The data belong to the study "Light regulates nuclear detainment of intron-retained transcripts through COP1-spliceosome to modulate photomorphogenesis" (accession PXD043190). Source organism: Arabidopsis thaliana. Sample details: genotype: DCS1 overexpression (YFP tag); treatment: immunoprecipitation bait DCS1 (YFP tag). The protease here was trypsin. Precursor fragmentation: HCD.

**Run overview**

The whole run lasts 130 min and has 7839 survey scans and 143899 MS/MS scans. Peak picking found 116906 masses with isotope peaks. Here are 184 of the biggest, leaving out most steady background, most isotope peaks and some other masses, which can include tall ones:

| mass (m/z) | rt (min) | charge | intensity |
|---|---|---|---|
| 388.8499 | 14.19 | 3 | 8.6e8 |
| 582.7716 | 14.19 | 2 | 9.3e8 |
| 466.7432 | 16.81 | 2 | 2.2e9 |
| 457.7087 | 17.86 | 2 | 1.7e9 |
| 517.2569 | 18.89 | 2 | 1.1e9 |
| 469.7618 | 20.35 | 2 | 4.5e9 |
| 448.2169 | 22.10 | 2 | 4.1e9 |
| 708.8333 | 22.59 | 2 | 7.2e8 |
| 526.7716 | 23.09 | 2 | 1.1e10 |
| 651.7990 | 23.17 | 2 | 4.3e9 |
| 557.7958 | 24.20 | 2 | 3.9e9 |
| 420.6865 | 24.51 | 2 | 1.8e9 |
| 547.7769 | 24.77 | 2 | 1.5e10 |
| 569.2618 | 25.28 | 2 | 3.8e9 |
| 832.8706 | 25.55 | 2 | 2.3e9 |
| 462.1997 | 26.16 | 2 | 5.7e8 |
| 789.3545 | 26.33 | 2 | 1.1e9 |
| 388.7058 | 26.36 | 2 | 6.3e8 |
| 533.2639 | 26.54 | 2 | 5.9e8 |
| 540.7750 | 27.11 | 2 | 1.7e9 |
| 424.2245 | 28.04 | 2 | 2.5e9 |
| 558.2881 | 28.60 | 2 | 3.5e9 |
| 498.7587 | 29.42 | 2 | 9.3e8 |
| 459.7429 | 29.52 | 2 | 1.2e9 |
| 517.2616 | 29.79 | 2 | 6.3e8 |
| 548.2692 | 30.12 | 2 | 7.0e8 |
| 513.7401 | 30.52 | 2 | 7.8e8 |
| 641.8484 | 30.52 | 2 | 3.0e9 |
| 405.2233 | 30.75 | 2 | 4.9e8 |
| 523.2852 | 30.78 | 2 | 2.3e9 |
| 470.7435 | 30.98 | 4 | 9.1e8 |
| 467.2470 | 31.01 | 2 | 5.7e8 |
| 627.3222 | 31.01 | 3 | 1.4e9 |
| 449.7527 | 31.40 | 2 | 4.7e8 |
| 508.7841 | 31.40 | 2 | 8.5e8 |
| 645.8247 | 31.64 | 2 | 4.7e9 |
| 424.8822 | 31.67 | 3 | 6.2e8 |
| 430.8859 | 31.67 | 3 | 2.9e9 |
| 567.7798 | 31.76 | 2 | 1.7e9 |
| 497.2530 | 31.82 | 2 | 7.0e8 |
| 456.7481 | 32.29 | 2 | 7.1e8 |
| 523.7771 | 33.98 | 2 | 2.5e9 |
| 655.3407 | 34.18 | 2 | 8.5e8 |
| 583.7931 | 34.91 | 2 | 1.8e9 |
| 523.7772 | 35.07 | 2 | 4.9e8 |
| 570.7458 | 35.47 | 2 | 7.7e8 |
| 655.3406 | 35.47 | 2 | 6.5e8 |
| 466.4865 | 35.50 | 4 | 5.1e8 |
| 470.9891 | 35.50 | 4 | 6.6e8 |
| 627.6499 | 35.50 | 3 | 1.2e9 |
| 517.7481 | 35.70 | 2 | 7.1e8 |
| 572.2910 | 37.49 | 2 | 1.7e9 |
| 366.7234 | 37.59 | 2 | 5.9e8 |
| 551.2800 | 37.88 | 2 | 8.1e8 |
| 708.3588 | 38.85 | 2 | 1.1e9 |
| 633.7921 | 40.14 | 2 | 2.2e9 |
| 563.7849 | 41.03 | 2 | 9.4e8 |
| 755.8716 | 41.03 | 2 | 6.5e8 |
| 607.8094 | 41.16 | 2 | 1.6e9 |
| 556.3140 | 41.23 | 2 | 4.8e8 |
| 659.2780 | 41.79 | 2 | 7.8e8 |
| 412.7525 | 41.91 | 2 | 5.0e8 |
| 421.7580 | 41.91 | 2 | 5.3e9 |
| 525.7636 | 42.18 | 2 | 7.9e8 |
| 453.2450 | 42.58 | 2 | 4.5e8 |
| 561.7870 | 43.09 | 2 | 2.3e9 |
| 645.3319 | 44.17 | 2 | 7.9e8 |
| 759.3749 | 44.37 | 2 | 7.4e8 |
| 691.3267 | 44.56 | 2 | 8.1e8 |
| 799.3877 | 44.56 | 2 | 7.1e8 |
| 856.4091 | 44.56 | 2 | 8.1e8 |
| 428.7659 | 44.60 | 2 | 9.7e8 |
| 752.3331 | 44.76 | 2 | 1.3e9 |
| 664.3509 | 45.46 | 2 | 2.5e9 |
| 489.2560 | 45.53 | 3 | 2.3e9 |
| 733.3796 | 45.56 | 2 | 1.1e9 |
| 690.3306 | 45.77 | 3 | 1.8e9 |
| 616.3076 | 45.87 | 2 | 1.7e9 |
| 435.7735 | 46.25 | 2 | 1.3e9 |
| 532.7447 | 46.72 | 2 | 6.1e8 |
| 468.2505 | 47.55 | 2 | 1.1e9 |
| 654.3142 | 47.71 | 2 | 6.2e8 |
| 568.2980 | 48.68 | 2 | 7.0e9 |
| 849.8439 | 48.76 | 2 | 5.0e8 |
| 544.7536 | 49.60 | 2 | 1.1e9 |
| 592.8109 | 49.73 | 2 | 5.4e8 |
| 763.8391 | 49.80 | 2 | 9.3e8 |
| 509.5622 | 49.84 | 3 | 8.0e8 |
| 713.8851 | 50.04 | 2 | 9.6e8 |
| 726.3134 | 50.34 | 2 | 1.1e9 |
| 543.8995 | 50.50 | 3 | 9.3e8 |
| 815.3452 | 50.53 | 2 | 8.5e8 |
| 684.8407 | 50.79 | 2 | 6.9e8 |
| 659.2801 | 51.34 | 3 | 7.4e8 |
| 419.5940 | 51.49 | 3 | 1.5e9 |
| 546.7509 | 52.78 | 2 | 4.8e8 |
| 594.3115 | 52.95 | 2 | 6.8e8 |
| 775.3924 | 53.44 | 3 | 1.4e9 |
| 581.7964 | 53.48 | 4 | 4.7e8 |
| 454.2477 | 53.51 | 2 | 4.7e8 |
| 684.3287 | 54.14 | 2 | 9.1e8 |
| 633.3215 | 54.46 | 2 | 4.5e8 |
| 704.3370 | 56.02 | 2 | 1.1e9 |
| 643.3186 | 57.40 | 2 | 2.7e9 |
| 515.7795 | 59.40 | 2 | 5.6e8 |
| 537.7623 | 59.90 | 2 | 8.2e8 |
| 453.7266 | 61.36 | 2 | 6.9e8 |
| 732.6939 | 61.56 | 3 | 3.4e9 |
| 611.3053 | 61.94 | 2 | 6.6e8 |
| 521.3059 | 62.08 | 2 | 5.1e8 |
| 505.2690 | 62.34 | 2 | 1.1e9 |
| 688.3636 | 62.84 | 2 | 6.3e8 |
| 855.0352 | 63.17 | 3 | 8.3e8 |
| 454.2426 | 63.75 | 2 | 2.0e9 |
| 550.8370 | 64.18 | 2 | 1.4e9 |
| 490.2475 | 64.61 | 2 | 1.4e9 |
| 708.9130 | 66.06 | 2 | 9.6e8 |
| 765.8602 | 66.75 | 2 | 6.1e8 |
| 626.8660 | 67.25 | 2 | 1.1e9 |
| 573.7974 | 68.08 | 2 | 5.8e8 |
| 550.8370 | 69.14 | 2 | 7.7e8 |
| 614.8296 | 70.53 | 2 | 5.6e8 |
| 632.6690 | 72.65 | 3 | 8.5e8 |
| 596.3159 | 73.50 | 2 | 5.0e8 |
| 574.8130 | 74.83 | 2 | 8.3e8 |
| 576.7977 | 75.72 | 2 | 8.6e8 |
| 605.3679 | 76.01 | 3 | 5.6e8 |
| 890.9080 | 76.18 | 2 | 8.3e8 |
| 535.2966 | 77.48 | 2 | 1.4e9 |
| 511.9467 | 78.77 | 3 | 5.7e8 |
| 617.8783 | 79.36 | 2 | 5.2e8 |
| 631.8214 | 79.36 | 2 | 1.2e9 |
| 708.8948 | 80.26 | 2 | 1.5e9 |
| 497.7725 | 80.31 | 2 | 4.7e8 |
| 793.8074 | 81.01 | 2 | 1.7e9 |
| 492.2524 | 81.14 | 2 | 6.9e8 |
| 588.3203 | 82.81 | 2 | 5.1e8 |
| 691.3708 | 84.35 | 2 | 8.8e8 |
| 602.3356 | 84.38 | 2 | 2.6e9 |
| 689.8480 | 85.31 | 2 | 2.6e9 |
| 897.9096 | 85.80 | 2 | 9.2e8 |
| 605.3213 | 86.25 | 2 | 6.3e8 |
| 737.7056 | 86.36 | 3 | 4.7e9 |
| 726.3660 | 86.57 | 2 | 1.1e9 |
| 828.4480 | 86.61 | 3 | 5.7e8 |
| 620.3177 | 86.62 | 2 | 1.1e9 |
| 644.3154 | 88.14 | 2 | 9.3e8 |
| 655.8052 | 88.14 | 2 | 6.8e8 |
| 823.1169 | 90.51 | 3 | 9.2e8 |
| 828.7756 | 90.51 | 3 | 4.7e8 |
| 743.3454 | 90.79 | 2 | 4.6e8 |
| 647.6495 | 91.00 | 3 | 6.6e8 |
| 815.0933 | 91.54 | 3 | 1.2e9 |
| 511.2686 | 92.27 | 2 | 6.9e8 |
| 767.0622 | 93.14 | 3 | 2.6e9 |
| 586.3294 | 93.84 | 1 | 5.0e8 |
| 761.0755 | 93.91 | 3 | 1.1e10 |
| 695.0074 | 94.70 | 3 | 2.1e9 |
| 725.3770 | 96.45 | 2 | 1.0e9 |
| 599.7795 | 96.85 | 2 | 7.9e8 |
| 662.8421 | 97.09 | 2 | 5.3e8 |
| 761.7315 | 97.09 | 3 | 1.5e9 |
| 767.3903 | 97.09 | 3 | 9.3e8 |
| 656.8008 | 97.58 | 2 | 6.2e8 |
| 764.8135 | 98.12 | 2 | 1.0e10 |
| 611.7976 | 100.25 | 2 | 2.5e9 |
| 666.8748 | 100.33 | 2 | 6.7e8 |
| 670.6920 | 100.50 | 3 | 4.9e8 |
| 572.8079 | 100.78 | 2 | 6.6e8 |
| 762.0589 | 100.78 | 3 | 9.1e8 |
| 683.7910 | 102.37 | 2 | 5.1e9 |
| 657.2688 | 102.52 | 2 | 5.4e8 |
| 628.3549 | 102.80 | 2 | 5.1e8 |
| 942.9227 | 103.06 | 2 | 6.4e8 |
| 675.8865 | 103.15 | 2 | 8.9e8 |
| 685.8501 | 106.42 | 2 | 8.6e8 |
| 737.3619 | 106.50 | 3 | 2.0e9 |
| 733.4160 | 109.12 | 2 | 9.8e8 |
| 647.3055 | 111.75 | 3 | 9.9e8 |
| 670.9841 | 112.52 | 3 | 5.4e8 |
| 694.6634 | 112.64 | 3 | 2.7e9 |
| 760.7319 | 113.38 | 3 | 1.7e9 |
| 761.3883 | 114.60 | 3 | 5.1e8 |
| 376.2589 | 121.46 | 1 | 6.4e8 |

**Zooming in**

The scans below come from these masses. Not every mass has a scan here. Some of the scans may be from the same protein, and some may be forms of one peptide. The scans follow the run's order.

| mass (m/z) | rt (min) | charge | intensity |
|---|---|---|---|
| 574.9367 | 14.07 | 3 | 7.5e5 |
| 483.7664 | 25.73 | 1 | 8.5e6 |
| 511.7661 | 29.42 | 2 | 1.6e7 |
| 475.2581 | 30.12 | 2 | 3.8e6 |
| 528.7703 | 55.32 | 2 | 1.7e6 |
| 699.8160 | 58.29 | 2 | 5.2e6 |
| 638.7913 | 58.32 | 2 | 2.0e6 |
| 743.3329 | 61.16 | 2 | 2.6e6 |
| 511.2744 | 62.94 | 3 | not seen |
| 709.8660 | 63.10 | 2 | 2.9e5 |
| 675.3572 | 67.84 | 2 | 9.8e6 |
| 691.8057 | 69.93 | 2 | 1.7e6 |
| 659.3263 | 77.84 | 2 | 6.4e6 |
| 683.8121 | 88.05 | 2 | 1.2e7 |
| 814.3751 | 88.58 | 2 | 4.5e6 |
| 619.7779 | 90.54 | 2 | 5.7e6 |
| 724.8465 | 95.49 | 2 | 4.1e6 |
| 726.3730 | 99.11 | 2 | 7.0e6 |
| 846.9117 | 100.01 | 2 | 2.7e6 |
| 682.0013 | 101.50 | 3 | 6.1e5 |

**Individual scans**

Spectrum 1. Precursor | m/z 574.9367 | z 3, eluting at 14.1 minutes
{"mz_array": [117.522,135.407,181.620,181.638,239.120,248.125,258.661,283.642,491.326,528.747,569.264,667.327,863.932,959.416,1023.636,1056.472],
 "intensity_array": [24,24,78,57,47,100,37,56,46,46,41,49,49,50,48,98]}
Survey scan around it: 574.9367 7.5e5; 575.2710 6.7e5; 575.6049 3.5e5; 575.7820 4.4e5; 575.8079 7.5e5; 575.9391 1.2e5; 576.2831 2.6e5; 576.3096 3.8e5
Identified fragments: y8 = 959.42, y9 = 1056.47, y9^2 = 528.75, b4^2 = 248.13, b5^2 = 283.64, b6 = 667.33, b4-H2O^2 = 239.12, p-NH3^3 = 569.26
Best hit: RHNSATPDEQTHMAK
Confidence: 0.90

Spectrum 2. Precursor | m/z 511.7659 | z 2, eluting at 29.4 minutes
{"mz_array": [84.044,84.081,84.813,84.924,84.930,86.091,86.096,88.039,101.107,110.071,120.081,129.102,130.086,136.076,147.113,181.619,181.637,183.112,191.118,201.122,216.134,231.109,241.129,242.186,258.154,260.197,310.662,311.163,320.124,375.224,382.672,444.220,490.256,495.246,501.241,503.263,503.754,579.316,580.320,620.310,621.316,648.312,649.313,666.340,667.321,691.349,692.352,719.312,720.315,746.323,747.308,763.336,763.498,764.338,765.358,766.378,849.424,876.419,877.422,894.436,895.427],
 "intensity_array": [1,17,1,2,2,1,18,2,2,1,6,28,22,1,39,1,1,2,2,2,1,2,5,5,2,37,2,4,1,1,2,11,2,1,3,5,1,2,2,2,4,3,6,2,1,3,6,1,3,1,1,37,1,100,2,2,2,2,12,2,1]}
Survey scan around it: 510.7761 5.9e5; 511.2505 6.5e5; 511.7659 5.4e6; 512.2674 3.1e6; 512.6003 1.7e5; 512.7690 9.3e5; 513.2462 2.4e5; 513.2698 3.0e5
Identified fragments: y1 = 147.11, y2 = 260.20, y3 = 375.22, y5 = 579.32, b2 = 258.15, b4 = 444.22, b5 = 501.24, b6 = 648.31, b7 = 763.34, b8 = 876.42, y1-H2O = 129.10, y1-NH3 = 130.09, y2-H2O = 242.19, b2-NH3 = 241.13, a6 = 620.31, internal DGF = 320.12, imm. K-NH3 = 84.08, imm. L/I = 86.10, imm. D = 88.04, imm. K = 101.11, imm. F = 120.08
Best hit: TRADGFDLK
Confidence: 0.99

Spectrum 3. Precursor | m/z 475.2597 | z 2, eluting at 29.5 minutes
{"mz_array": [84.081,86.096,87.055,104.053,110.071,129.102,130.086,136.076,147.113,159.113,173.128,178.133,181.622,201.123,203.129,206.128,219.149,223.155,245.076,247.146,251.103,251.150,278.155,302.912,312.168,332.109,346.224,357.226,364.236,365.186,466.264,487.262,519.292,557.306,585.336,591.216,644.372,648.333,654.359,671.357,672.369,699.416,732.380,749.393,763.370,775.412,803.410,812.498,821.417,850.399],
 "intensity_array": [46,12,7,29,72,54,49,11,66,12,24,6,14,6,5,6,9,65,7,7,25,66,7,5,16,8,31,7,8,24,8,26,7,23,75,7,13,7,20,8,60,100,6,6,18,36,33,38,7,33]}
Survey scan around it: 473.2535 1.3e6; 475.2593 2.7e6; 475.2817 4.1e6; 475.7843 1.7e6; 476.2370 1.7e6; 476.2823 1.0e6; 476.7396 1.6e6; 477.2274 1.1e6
Identified fragments: y1 = 147.11, y2 = 278.16, y3 = 365.19, y6 = 749.39, b2 = 201.12, b3 = 357.23, b5 = 585.34, b6 = 672.37, b7 = 803.41, y1-H2O = 129.10, y1-NH3 = 130.09, y6-NH3 = 732.38, b6-H2O = 654.36, a2 = 173.13, a6 = 644.37, a7 = 775.41, imm. K-NH3 = 84.08, imm. L/I = 86.10, imm. M = 104.05
Best hit: SIRLDSMK
Confidence: 0.95

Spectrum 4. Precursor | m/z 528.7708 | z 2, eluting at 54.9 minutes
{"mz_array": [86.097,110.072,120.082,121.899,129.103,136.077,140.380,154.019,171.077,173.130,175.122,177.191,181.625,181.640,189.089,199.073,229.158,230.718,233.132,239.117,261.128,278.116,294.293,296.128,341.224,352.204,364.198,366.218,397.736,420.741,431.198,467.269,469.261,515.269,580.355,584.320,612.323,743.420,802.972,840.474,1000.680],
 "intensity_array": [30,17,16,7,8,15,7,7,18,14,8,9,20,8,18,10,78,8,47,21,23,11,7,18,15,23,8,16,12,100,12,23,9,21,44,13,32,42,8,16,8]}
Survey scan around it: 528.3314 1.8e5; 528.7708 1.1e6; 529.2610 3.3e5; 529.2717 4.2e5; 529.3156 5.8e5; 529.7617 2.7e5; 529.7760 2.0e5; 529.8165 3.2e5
Identified fragments: y2 = 229.16, y3 = 366.22, y4 = 467.27, y5 = 580.36, y6 = 743.42, y7 = 840.47, y7^2 = 420.74, b2-H2O = 199.07, b3-H2O = 296.13, a2 = 189.09, internal PY-CO = 233.13, internal TH = 239.12, internal PY = 261.13, internal LTH = 352.20, internal YLTH = 515.27, internal PYLTH = 612.32, imm. L/I = 86.10, imm. H = 110.07, imm. Y = 136.08
Best hit: ESPYLTHPI
Confidence: 0.99

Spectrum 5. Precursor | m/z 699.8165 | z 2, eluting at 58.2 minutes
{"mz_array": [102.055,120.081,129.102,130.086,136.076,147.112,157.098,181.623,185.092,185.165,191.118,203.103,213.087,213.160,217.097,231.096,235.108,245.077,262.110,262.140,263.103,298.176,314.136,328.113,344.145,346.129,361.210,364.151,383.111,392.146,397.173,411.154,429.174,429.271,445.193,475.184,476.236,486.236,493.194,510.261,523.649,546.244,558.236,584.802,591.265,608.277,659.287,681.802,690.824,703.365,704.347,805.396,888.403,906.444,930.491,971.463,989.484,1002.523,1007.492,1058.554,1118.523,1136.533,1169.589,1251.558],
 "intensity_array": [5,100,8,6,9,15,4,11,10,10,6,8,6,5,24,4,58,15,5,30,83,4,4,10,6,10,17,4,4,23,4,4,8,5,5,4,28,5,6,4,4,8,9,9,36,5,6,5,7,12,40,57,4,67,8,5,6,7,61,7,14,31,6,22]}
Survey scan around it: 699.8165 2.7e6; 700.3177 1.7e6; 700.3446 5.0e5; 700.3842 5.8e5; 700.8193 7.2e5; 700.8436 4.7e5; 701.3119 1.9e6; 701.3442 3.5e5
Identified fragments: y1 = 147.11, y2 = 262.14, y3 = 361.21, y4 = 476.24, y5 = 591.27, y6 = 704.35, y7 = 805.40, y8 = 906.44, y9 = 1007.49, y10 = 1136.53, y11 = 1251.56, b2 = 263.10, b3 = 392.15, b4 = 493.19, y1-H2O = 129.10, y1-NH3 = 130.09, y9-H2O = 989.48, y10-H2O = 1118.52, b4-H2O = 475.18, a2 = 235.11, a3 = 364.15, internal TT-H2O = 185.09, internal TT = 203.10, internal ET-H2O = 213.09, internal ET = 231.10, internal DE = 245.08, internal LDD = 344.15, internal TLDD = 445.19, imm. E = 102.06, imm. F = 120.08
Best hit: FDETTTLDDVDK
Confidence: 0.99

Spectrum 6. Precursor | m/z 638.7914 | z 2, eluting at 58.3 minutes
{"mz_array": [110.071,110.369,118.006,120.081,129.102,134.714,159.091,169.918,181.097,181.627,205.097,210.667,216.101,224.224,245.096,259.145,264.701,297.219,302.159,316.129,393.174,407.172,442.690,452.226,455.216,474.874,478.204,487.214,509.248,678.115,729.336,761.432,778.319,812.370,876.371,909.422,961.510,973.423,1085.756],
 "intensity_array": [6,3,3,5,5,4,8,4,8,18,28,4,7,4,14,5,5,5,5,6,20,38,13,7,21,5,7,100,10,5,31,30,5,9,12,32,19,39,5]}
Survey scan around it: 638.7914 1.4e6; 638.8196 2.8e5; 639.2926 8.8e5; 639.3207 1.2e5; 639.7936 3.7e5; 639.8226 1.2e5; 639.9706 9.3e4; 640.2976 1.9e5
Identified fragments: y5 = 452.23, y6 = 509.25, y8 = 729.34, y9 = 876.37, y10 = 973.42, y10^2 = 487.21, b2 = 205.10, y9-CH4SO = 812.37, y10-CH4SO = 909.42, y10-CH4SO^2 = 455.22, internal PM[+15.9949] = 245.10, imm. H = 110.07, imm. F = 120.08
Best hit: FGVPM[+15.9949]GYGGPHAA
Confidence: 0.99

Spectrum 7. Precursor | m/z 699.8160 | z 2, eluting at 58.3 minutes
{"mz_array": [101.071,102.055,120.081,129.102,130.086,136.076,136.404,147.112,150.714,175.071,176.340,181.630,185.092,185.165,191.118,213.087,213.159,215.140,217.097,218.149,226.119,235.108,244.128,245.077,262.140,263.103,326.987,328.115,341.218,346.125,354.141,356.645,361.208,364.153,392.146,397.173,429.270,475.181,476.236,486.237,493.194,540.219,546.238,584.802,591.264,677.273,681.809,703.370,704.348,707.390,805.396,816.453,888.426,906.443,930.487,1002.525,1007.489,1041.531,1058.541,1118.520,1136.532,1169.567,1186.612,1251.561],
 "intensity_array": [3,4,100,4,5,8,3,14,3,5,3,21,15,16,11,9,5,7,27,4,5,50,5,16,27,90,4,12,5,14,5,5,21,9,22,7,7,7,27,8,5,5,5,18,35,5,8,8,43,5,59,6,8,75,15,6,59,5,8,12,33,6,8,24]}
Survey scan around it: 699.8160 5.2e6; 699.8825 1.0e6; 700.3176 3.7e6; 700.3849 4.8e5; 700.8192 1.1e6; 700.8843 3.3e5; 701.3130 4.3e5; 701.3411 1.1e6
The same precursor as scan 5 and at about the same time. The peaks in common include scan 5's y4, y5, y6, y7, y8, y9, y10 and y11.
Identified fragments: y1 = 147.11, y2 = 262.14, y3 = 361.21, y4 = 476.24, y5 = 591.26, y6 = 704.35, y7 = 805.40, y8 = 906.44, y9 = 1007.49, y10 = 1136.53, y11 = 1251.56, b2 = 263.10, b3 = 392.15, b4 = 493.19, y1-H2O = 129.10, y1-NH3 = 130.09, y2-H2O = 244.13, y8-H2O = 888.43, y10-H2O = 1118.52, b4-H2O = 475.18, b6-H2O = 677.27, a2 = 235.11, a3 = 364.15, internal TL = 215.14, internal DE = 245.08, internal DET-H2O = 328.12, internal DET = 346.13, imm. E = 102.06, imm. F = 120.08
Best hit: FDETTTLDDVDK
Confidence: 0.99

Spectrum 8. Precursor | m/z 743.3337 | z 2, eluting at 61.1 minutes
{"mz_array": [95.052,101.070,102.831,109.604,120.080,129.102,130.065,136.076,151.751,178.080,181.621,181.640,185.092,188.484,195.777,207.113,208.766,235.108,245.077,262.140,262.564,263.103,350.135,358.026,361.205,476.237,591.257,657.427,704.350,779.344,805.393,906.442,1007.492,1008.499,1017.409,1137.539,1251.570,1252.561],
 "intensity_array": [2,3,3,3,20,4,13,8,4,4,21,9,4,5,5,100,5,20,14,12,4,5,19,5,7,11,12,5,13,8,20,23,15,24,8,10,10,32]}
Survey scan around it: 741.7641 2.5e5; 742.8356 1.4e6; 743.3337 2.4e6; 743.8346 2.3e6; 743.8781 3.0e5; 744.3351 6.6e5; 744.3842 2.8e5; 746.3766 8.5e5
Against scan 5, this peptide measures about 87.03 Da heavier. Recurring here: that scan's y3, y4, y5, y6, y7, y8, y9 and y11. Moved by the same mass: that scan's b2 to 350.14 (b3 here).
Identified fragments: y2 = 262.14, y3 = 361.21, y4 = 476.24, y5 = 591.26, y6 = 704.35, y7 = 805.39, y8 = 906.44, y9 = 1007.49, y11 = 1251.57, b2 = 235.11, b3 = 350.14, y1-H2O = 129.10, a2 = 207.11, internal DE = 245.08, internal FD = 263.10, imm. F = 120.08
Best hit: SFDETTTLDDVDK
Confidence: 0.99

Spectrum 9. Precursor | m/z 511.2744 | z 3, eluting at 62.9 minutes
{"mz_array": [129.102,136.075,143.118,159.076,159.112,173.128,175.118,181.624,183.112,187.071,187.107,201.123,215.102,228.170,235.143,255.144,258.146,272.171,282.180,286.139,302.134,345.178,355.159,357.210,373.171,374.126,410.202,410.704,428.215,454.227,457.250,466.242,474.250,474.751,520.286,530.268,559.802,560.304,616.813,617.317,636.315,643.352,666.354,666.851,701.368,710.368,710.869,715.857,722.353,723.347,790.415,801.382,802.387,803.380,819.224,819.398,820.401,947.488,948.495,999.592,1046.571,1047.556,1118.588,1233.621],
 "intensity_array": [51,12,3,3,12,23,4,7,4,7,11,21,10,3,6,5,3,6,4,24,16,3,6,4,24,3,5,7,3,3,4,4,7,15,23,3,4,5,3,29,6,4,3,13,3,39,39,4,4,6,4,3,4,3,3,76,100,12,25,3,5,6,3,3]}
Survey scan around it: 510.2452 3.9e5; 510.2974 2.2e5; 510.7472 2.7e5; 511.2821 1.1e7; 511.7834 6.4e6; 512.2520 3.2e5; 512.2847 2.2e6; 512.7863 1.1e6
Identified fragments: y1 = 175.12, y2 = 272.17, y4 = 520.29, y6 = 722.35, y7 = 819.40, y7^2 = 410.20, y8 = 947.49, y8^2 = 474.25, y9 = 1046.57, y11^2 = 616.81, y12^2 = 666.35, b2 = 201.12, b7^2 = 357.21, y2-NH3 = 255.14, y7-H2O = 801.38, y7-NH3 = 802.39, y13-NH3^2 = 701.37, b2-H2O = 183.11, b3-H2O = 282.18, a2 = 173.13, internal VDA = 286.14, internal SVD = 302.13, internal SVDA = 373.17, internal KPSD = 428.22
Best hit: ISVDAVKPSDTFPR
Confidence: 0.99

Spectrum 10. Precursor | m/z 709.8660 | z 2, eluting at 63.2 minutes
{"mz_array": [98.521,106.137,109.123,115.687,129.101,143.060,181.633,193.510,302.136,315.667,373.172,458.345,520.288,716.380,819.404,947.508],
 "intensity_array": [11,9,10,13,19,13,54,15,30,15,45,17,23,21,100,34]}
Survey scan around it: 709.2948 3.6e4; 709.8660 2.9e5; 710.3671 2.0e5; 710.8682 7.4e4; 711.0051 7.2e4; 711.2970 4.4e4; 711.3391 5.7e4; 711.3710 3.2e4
Compared with scan 9, this peptide measures about 113.08 Da lighter. Shared peaks include that scan's y4, y7 and y8.
Identified fragments: y4 = 520.29, y7 = 819.40, y8 = 947.51, b3 = 302.14, b4 = 373.17
Best hit: SVDAVKPSDTFPR
Confidence: 0.90

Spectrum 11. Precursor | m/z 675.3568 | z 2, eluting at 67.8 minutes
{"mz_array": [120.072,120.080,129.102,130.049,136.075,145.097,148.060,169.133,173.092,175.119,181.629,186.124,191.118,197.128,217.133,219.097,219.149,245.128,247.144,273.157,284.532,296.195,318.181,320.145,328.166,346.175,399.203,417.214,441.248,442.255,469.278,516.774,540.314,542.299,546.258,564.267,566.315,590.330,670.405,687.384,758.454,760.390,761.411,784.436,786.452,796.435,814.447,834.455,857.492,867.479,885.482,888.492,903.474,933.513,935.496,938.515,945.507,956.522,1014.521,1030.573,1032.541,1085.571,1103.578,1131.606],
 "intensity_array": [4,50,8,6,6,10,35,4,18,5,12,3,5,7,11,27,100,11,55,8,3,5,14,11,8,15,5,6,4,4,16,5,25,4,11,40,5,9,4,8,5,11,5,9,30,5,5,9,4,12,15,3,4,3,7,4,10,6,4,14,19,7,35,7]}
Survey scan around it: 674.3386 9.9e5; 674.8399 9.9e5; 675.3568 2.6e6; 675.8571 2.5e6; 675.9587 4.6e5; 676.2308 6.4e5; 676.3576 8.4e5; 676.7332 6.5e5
Identified fragments: y1 = 148.06, y2 = 219.10, y3 = 320.15, y5 = 564.27, y7 = 760.39, y8 = 888.49, y9 = 945.51, y10 = 1032.54, y10^2 = 516.77, y11 = 1103.58, b2 = 247.14, b3 = 318.18, b6 = 590.33, b7 = 687.38, b8 = 786.45, b9^2 = 442.26, b10 = 1030.57, b11 = 1131.61, b11^2 = 566.32, y1-H2O = 130.05, y5-H2O = 546.26, y10-H2O = 1014.52, y11-H2O = 1085.57, a2 = 219.15, a8 = 758.45, internal TA-CO = 145.10, internal PV-CO = 169.13, internal TA = 173.09, internal GK = 186.12, internal PV = 197.13, internal PF-CO = 217.13, internal PF = 245.13, internal SGK = 273.16, internal PFT-H2O = 328.17, internal PFT = 346.18, internal PFTA = 417.21, internal PVPF = 441.25, internal PVPFT = 542.30, imm. F = 120.08
Best hit: VFASGKPVPFTAE
Confidence: 0.99

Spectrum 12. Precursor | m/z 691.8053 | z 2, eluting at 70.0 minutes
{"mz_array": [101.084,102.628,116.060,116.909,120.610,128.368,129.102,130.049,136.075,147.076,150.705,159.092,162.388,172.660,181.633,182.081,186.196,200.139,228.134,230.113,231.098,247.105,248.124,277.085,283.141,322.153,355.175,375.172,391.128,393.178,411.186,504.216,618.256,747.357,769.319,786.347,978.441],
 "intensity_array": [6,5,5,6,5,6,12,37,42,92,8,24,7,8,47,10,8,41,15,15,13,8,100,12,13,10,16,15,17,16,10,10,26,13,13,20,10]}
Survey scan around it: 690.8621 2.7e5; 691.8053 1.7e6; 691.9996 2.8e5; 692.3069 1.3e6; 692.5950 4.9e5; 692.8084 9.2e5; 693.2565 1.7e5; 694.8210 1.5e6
Identified fragments: y1 = 147.08, y2 = 248.12, y3 = 411.19, b2 = 228.13, b3 = 375.17, b4 = 504.22, b5 = 618.26, b7 = 786.35, y1-NH3 = 130.05, y2-H2O = 230.11, y2-NH3 = 231.10, y3-H2O = 393.18, y6-H2O = 747.36, b7-NH3 = 769.32, a2 = 200.14, internal M[+15.9949]E = 277.09, internal NPA = 283.14, internal PAW = 355.18, internal M[+15.9949]EN = 391.13, imm. Y = 136.08, imm. W = 159.09
Best hit: NIM[+15.9949]ENPAWYTQ
Confidence: 0.99

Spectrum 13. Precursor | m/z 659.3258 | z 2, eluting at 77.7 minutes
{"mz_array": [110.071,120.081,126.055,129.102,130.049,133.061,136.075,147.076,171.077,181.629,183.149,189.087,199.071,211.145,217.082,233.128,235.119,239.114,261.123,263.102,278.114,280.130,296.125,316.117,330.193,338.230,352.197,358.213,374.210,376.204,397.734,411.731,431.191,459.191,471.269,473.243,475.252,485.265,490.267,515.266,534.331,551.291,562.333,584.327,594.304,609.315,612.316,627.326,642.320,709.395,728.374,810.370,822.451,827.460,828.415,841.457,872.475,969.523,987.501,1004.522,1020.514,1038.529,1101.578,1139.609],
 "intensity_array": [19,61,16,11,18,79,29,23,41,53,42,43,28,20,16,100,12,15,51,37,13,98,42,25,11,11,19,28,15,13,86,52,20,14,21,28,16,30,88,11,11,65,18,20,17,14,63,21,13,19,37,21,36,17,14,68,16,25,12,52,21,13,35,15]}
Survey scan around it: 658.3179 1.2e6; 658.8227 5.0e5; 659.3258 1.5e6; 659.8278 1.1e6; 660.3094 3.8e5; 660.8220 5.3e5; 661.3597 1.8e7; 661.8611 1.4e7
Relative to scan 4, the neutral mass is about 261.11 Da heavier. Moved by the same mass: that scan's y2 to 490.27 (y4 here), y3 to 627.33 (y5 here), y4 to 728.37 (y6 here), y5 to 841.46 (y7 here), y6 to 1004.52 (y8 here).
Identified fragments: y1 = 133.06, y2 = 280.13, y4 = 490.27, y5 = 627.33, y6 = 728.37, y7 = 841.46, y8 = 1004.52, y9 = 1101.58, y9^2 = 551.29, b2 = 217.08, b9 = 1038.53, y2-NH3 = 263.10, y4-NH3 = 473.24, y8-NH3 = 987.50, b2-H2O = 199.07, b3-H2O = 296.13, b4-H2O = 459.19, b9-H2O = 1020.51, a2 = 189.09, internal PI-CO = 183.15, internal PI = 211.15, internal PY-CO = 233.13, internal HP = 235.12, internal TH = 239.11, internal PY = 261.12, internal LTH = 352.20, internal PIF = 358.21, internal PYL = 374.21, internal PYLT = 475.25, internal PYLTH = 612.32, imm. H = 110.07, imm. F = 120.08, imm. Y = 136.08
Best hit: ESPYLTHPIFN
Confidence: 0.99

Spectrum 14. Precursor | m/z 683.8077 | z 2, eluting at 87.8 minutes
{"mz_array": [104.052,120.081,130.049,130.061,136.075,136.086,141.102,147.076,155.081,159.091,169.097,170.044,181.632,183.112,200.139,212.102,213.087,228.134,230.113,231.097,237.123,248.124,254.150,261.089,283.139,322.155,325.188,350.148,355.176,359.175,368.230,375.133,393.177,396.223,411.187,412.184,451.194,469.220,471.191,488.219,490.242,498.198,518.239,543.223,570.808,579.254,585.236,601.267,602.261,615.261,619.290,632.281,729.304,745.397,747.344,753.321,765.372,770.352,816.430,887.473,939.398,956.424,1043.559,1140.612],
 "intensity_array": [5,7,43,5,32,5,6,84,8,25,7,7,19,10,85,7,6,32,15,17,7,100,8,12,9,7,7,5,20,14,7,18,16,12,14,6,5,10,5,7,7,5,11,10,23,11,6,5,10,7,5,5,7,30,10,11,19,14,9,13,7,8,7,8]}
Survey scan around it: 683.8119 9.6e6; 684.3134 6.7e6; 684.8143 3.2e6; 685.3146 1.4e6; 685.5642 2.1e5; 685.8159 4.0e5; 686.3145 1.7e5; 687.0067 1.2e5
Compared with scan 12, this peptide measures about 16.00 Da lighter. The peaks in common include that scan's b2, y1, y2 and y3. Moved by the same mass: scan 12's b3 to 359.18, b4 to 488.22, b5 to 602.26, b7 to 770.35.
Identified fragments: y1 = 147.08, y2 = 248.12, y3 = 411.19, b2 = 228.13, b3 = 359.18, b4 = 488.22, b5 = 602.26, b7 = 770.35, b8 = 956.42, y1-NH3 = 130.05, y2-H2O = 230.11, y2-NH3 = 231.10, y3-H2O = 393.18, y4-H2O = 579.25, y6-H2O = 747.34, b4-NH3 = 471.19, b5-NH3 = 585.24, b7-NH3 = 753.32, b8-NH3 = 939.40, a2 = 200.14, internal PA-CO = 141.10, internal PA = 169.10, internal NP = 212.10, internal ME = 261.09, internal NPA = 283.14, internal WY-CO = 322.16, internal WY = 350.15, internal PAW = 355.18, internal MEN = 375.13, internal ENPA = 412.18, internal WYT = 451.19, internal NPAW = 469.22, internal PAWY = 518.24, internal PAWYT = 619.29, imm. M = 104.05, imm. Y = 136.08, imm. W = 159.09
Best hit: NIMENPAWYTQ
Confidence: 0.99

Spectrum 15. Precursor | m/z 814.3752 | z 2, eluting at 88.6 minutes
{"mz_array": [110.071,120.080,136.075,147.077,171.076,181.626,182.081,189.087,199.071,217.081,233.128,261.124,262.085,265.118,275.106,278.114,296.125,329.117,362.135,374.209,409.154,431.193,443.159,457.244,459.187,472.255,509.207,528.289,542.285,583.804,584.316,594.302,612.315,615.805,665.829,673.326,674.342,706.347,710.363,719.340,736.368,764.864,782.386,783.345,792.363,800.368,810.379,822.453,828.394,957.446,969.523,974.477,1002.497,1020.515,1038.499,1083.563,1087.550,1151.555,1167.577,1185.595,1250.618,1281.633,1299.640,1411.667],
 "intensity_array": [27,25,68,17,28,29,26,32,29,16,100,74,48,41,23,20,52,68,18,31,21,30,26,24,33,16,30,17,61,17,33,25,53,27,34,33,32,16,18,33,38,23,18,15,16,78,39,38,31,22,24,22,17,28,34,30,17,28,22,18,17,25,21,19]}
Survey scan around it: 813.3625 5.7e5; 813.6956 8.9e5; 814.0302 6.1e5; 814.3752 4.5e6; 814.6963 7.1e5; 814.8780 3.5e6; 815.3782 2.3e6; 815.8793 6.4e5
Compared with scan 13, this peptide measures about 310.10 Da heavier. The peaks in common include that scan's b2. Shifted by that mass, divided by the ion's charge: that scan's y1 to 443.16 (y3 here), y4 to 800.37 (y6 here), y7 to 1151.56 (y9 here), y9 to 1411.67 (y11 here), y9^2 to 706.35 (y11^2 here).
Identified fragments: y1 = 182.08, y2 = 329.12, y3 = 443.16, y6 = 800.37, y9 = 1151.56, y11 = 1411.67, y11^2 = 706.35, b2 = 217.08, b7 = 828.39, b10 = 1185.60, b11 = 1299.64, y2-CH4SO = 265.12, y6-CH4SO = 736.37, y6-NH3 = 783.35, y8-CH4SO = 974.48, y10-CH4SO = 1250.62, y11-CH4SO^2 = 674.34, b2-H2O = 199.07, b3-H2O = 296.13, b4-H2O = 459.19, b6-H2O = 673.33, b7-H2O = 810.38, b9-H2O = 1020.52, b10-H2O = 1167.58, b11-H2O = 1281.63, a2 = 189.09, internal PYL = 374.21, internal FNM[+15.9949] = 409.15, internal PIFN = 472.26, internal PYLTH = 612.32, imm. H = 110.07, imm. F = 120.08, imm. Y = 136.08
Best hit: ESPYLTHPIFNM[+15.9949]Y
Confidence: 0.99

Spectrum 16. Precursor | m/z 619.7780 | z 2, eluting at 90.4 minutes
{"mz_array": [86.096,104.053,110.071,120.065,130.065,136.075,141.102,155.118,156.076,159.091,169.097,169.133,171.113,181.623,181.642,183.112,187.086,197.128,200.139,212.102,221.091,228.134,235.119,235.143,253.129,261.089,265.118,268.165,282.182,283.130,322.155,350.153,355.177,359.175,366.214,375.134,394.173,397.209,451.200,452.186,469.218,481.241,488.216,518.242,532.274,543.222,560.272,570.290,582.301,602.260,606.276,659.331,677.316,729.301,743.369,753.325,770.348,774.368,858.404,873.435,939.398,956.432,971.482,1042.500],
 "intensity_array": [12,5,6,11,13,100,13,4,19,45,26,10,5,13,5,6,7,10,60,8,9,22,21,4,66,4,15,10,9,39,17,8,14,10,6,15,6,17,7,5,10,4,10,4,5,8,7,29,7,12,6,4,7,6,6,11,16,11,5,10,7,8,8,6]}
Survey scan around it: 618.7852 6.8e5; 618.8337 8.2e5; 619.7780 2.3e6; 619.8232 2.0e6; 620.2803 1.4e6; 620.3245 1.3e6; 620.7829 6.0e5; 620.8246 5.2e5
Compared with scan 14, this peptide measures about 128.06 Da lighter. The peaks in common include that scan's b2, b3, b4, b5, b7 and b8. Shifted by that mass: that scan's y2 to 120.07 (y1 here), y3 to 283.13 (y2 here).
Identified fragments: y1 = 120.07, y2 = 283.13, b2 = 228.13, b3 = 359.18, b4 = 488.22, b5 = 602.26, b7 = 770.35, b8 = 956.43, y2-H2O = 265.12, y3-H2O = 451.20, b7-NH3 = 753.33, b8-NH3 = 939.40, a2 = 200.14, internal PA-CO = 141.10, internal PA = 169.10, internal NP = 212.10, internal ME = 261.09, internal WY-CO = 322.16, internal WY = 350.15, internal PAW = 355.18, internal MEN = 375.13, internal NPAW = 469.22, internal PAWY = 518.24, imm. L/I = 86.10, imm. M = 104.05, imm. Y = 136.08, imm. W = 159.09
Best hit: NIMENPAWYT
Confidence: 0.99

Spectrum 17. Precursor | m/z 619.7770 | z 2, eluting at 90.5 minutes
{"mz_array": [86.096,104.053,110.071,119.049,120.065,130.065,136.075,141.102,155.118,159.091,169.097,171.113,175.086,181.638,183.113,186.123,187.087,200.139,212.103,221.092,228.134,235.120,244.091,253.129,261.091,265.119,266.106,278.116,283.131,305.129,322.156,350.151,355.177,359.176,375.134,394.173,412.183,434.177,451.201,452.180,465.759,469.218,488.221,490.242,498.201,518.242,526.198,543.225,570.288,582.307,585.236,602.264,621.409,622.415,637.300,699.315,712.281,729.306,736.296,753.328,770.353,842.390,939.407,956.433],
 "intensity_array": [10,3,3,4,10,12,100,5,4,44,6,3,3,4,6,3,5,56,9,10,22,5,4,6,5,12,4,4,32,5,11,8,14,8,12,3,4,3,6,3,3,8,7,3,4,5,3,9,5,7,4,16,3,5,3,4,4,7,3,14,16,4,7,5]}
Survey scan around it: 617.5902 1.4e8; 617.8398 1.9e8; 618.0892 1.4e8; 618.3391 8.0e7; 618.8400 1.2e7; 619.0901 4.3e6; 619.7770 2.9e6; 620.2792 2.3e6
The same precursor as scan 16 and at about the same time. Shared peaks include that scan's b2, b3, b4, b5, b7, b8, y1 and y2.
Identified fragments: y1 = 120.07, y2 = 283.13, y5 = 637.30, b2 = 228.13, b3 = 359.18, b4 = 488.22, b5 = 602.26, b6 = 699.32, b7 = 770.35, b8 = 956.43, y2-H2O = 265.12, y3-H2O = 451.20, b5-NH3 = 585.24, b7-NH3 = 753.33, b8-NH3 = 939.41, a2 = 200.14, internal PA-CO = 141.10, internal PA = 169.10, internal NP = 212.10, internal EN = 244.09, internal ME = 261.09, internal WY-CO = 322.16, internal WY = 350.15, internal PAW = 355.18, internal MEN = 375.13, internal ENPA = 412.18, internal NPAW = 469.22, internal PAWY = 518.24, imm. L/I = 86.10, imm. M = 104.05, imm. Y = 136.08, imm. W = 159.09
Best hit: NIMENPAWYT
Confidence: 0.99

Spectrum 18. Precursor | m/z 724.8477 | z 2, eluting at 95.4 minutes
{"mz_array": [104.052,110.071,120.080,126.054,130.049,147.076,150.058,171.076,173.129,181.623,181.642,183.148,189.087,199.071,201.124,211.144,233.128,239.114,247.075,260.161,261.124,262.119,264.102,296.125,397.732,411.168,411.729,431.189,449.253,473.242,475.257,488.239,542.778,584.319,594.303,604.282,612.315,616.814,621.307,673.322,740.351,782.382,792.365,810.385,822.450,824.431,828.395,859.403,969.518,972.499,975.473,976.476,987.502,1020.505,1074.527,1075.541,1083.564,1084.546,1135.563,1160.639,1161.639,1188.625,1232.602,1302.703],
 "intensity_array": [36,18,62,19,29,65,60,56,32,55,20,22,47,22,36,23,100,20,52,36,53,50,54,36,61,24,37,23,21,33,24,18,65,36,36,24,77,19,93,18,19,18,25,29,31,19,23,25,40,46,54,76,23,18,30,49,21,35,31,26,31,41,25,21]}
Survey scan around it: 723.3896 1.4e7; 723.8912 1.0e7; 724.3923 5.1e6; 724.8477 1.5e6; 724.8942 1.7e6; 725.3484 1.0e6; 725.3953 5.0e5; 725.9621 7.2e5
Against scan 13, this peptide measures about 131.04 Da heavier. Shifted by that mass: scan 13's y1 to 264.10 (y2 here), y2 to 411.17 (y3 here), y4 to 621.31 (y5 here), y6 to 859.40 (y7 here), y7 to 972.50 (y8 here).
Identified fragments: y1 = 150.06, y2 = 264.10, y3 = 411.17, y5 = 621.31, y7 = 859.40, y8 = 972.50, y9 = 1135.56, y10 = 1232.60, y10^2 = 616.81, b7 = 828.40, y2-NH3 = 247.08, y5-NH3 = 604.28, b2-H2O = 199.07, b3-H2O = 296.13, b6-H2O = 673.32, b7-H2O = 810.39, b9-H2O = 1020.51, a2 = 189.09, internal LTHP = 449.25, internal PYLT = 475.26, internal PYLTH = 612.32, imm. M = 104.05, imm. H = 110.07, imm. F = 120.08
Best hit: ESPYLTHPIFNM
Confidence: 0.99

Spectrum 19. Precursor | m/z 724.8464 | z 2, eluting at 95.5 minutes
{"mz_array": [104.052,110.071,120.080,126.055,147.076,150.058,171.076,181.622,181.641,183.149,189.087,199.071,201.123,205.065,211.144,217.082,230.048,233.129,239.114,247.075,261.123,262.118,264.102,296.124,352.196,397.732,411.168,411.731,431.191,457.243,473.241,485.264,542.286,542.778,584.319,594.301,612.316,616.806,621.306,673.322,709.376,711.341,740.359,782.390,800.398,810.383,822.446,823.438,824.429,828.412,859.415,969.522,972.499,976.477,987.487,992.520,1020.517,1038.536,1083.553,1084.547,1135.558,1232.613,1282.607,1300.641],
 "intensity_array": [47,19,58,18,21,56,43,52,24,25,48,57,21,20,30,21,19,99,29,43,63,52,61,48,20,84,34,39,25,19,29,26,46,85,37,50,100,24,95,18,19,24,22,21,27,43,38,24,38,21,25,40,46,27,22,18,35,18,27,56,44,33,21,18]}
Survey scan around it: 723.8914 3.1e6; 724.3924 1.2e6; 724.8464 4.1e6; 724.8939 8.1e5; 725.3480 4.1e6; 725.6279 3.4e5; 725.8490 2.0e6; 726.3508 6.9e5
The same precursor as scan 18 and at about the same time. Shared peaks include scan 18's y2, y3, y5, y7, y8, y9, y10 and y10^2.
Identified fragments: y1 = 150.06, y2 = 264.10, y3 = 411.17, y5 = 621.31, y7 = 859.42, y8 = 972.50, y9 = 1135.56, y10 = 1232.61, y10^2 = 616.81, b2 = 217.08, b9 = 1038.54, y2-NH3 = 247.08, b2-H2O = 199.07, b3-H2O = 296.12, b6-H2O = 673.32, b7-H2O = 810.38, b9-H2O = 1020.52, b11-NH3 = 1282.61, a2 = 189.09, internal LTH = 352.20, internal PYLTH = 612.32, imm. M = 104.05, imm. H = 110.07, imm. F = 120.08
Best hit: ESPYLTHPIFNM
Confidence: 0.99

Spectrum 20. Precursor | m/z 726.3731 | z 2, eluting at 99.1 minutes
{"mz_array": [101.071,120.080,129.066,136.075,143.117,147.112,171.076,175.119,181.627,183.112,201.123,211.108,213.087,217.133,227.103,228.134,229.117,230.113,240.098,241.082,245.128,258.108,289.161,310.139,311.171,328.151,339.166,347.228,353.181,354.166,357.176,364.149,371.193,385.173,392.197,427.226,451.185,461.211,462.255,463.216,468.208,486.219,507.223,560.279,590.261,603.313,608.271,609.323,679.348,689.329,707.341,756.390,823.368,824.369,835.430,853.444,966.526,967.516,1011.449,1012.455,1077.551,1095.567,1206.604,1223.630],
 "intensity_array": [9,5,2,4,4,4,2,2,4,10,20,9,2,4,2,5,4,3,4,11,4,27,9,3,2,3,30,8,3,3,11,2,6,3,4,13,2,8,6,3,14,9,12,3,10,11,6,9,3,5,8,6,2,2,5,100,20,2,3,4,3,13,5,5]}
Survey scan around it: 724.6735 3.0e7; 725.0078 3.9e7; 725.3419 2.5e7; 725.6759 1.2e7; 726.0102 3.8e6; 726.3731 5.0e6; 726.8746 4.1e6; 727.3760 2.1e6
Identified fragments: y1 = 147.11, y3 = 347.23, y4 = 462.26, y5 = 609.32, y6 = 756.39, y7 = 853.44, y7^2 = 427.23, y8 = 966.53, y9 = 1095.57, y10 = 1223.63, b2 = 229.12, b3 = 357.18, b4 = 486.22, y7-H2O = 835.43, y9-H2O = 1077.55, y10-NH3 = 1206.60, y10-H2O^2 = 603.31, b2-H2O = 211.11, b3-H2O = 339.17, b4-H2O = 468.21, a2 = 201.12, internal PF-CO = 217.13, internal VQ = 228.13, internal QE-CO = 230.11, internal QE-H2O = 240.10, internal PF = 245.13, internal QE = 258.11, internal QEL-H2O = 353.18, internal FDT = 364.15, internal QEL = 371.19, internal PFF = 392.20, internal FDTV = 463.22, internal PFFD = 507.22, internal PFFDT = 608.27, internal PFFDTV = 707.34, imm. Q = 101.07, imm. F = 120.08
Best hit: EVQELPFFDTVK
Confidence: 0.99

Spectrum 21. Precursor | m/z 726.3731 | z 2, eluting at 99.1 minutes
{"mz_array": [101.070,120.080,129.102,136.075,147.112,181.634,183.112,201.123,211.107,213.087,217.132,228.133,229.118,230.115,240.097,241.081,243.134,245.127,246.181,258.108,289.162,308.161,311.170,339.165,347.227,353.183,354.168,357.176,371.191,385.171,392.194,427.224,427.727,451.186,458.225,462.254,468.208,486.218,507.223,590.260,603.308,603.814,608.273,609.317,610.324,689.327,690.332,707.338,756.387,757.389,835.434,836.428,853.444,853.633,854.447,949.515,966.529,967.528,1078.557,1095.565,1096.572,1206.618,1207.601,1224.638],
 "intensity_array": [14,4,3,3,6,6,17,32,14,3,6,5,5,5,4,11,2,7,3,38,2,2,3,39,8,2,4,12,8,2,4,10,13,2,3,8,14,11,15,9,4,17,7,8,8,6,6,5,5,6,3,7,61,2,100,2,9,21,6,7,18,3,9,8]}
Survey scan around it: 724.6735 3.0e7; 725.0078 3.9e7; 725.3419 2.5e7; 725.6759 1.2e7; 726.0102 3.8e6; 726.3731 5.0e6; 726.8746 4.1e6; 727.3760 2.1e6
The same precursor as scan 20 and at about the same time. The peaks in common include scan 20's y3, y4, y5, y6, y7, y7^2, y8 and y9.
Identified fragments: y1 = 147.11, y2 = 246.18, y3 = 347.23, y4 = 462.25, y5 = 609.32, y6 = 756.39, y7 = 853.44, y7^2 = 427.22, y8 = 966.53, y9 = 1095.57, b2 = 229.12, b3 = 357.18, b4 = 486.22, y1-H2O = 129.10, y7-H2O = 835.43, y10-H2O^2 = 603.31, b2-H2O = 211.11, b3-H2O = 339.17, b4-H2O = 468.21, a2 = 201.12, a4 = 458.23, internal PF-CO = 217.13, internal VQ = 228.13, internal QE-H2O = 240.10, internal EL = 243.13, internal PF = 245.13, internal QE = 258.11, internal QEL-H2O = 353.18, internal QEL = 371.19, internal PFF = 392.19, internal PFFD = 507.22, internal PFFDT = 608.27, internal PFFDTV = 707.34, imm. Q = 101.07, imm. F = 120.08
Best hit: EVQELPFFDTVK
Confidence: 0.99

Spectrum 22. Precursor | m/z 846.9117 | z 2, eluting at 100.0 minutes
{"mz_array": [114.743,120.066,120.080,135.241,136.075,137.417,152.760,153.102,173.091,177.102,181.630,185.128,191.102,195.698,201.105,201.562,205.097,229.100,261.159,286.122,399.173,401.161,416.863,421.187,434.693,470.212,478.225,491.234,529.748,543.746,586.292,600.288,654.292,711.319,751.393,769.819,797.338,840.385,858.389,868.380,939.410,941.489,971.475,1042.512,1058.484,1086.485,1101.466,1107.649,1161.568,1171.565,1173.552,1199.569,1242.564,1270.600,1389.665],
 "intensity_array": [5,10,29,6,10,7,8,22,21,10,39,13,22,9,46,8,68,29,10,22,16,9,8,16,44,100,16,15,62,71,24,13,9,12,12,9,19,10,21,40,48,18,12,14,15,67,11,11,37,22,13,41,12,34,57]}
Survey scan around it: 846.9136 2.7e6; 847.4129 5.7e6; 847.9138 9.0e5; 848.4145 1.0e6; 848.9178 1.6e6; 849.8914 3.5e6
Identified fragments: y1 = 120.07, y2 = 191.10, y10 = 941.49, y12 = 1161.57, b2 = 205.10, b13 = 1242.56, y2-H2O = 173.09, a2 = 177.10, internal PMG = 286.12, imm. F = 120.08, imm. Y = 136.08
Best hit: FGVPMGYGGPHAAFLAT
Confidence: 0.90

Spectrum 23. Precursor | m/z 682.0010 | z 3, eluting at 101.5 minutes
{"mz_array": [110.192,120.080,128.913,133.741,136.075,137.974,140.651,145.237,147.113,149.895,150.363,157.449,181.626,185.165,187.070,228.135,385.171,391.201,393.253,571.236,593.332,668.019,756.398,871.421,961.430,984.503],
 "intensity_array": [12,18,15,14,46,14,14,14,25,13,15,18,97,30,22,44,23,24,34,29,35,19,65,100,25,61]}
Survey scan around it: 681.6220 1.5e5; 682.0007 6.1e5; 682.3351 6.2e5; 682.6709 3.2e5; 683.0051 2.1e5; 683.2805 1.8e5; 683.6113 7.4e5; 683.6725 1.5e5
Identified fragments: y1 = 147.11, y3 = 393.25, y5 = 593.33, y6 = 756.40, y7 = 871.42, y8 = 984.50, b2 = 228.14, b3 = 391.20, b9 = 961.43, internal EG = 187.07, internal PGTE = 385.17, internal PGTEGE = 571.24, imm. F = 120.08, imm. Y = 136.08
Best hit: VQYPGTEGEVLDYAEFVK
Confidence: 0.99

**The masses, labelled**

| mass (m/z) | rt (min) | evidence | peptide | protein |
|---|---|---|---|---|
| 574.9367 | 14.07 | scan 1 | RHNSATPDEQTHMAK | GLDP1 |
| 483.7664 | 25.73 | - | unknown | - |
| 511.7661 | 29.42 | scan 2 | TRADGFDLK | GLDP1 (or a close relative) |
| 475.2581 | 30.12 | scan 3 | SIRLDSMK | GLDP1 (or a close relative) |
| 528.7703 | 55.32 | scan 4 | ESPYLTHPI | GLDP1 (or a close relative) |
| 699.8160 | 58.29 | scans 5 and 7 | FDETTTLDDVDK | GLDP1 (or a close relative) |
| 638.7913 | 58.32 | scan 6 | FGVPM[+15.9949]GYGGPHAA | GLDP1 (or a close relative) |
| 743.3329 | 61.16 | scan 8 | SFDETTTLDDVDK | GLDP1 |
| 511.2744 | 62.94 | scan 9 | ISVDAVKPSDTFPR | GLDP1 |
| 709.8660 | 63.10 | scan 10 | SVDAVKPSDTFPR | GLDP1 |
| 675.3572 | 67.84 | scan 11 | VFASGKPVPFTAE | GLDP1 |
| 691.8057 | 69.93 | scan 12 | NIM[+15.9949]ENPAWYTQ | GLDP1 (or a close relative) |
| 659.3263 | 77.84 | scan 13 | ESPYLTHPIFN | GLDP1 (or a close relative) |
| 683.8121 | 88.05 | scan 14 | NIMENPAWYTQ | GLDP1 (or a close relative) |
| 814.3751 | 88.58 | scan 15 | ESPYLTHPIFNM[+15.9949]Y | GLDP1 (or a close relative) |
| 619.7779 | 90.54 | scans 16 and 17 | NIMENPAWYT | GLDP1 (or a close relative) |
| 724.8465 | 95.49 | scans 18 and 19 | ESPYLTHPIFNM | GLDP1 (or a close relative) |
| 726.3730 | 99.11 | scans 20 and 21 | EVQELPFFDTVK | GLDP1 |
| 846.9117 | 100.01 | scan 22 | FGVPMGYGGPHAAFLAT | GLDP1 (or a close relative) |
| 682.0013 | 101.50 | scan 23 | VQYPGTEGEVLDYAEFVK | GLDP1 |

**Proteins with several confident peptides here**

- Scans 1, 2, 3, 4, 5, 6, 7, 8, 9, 10, 11, 12, 13, 14, 15, 16, 17, 18, 19, 20, 21, 22 and 23: 18 peptides of Glycine dehydrogenase (decarboxylating) 1, mitochondrial (GLDP1, Q94B78). These scans cover residues 68-96, 114-121, 168-178, 255-263, 284-301, 340-356, 449-460, 491-503, 507-519 and 536-548 of its 1037 residues. 11 of the peptides could also come from a close relative.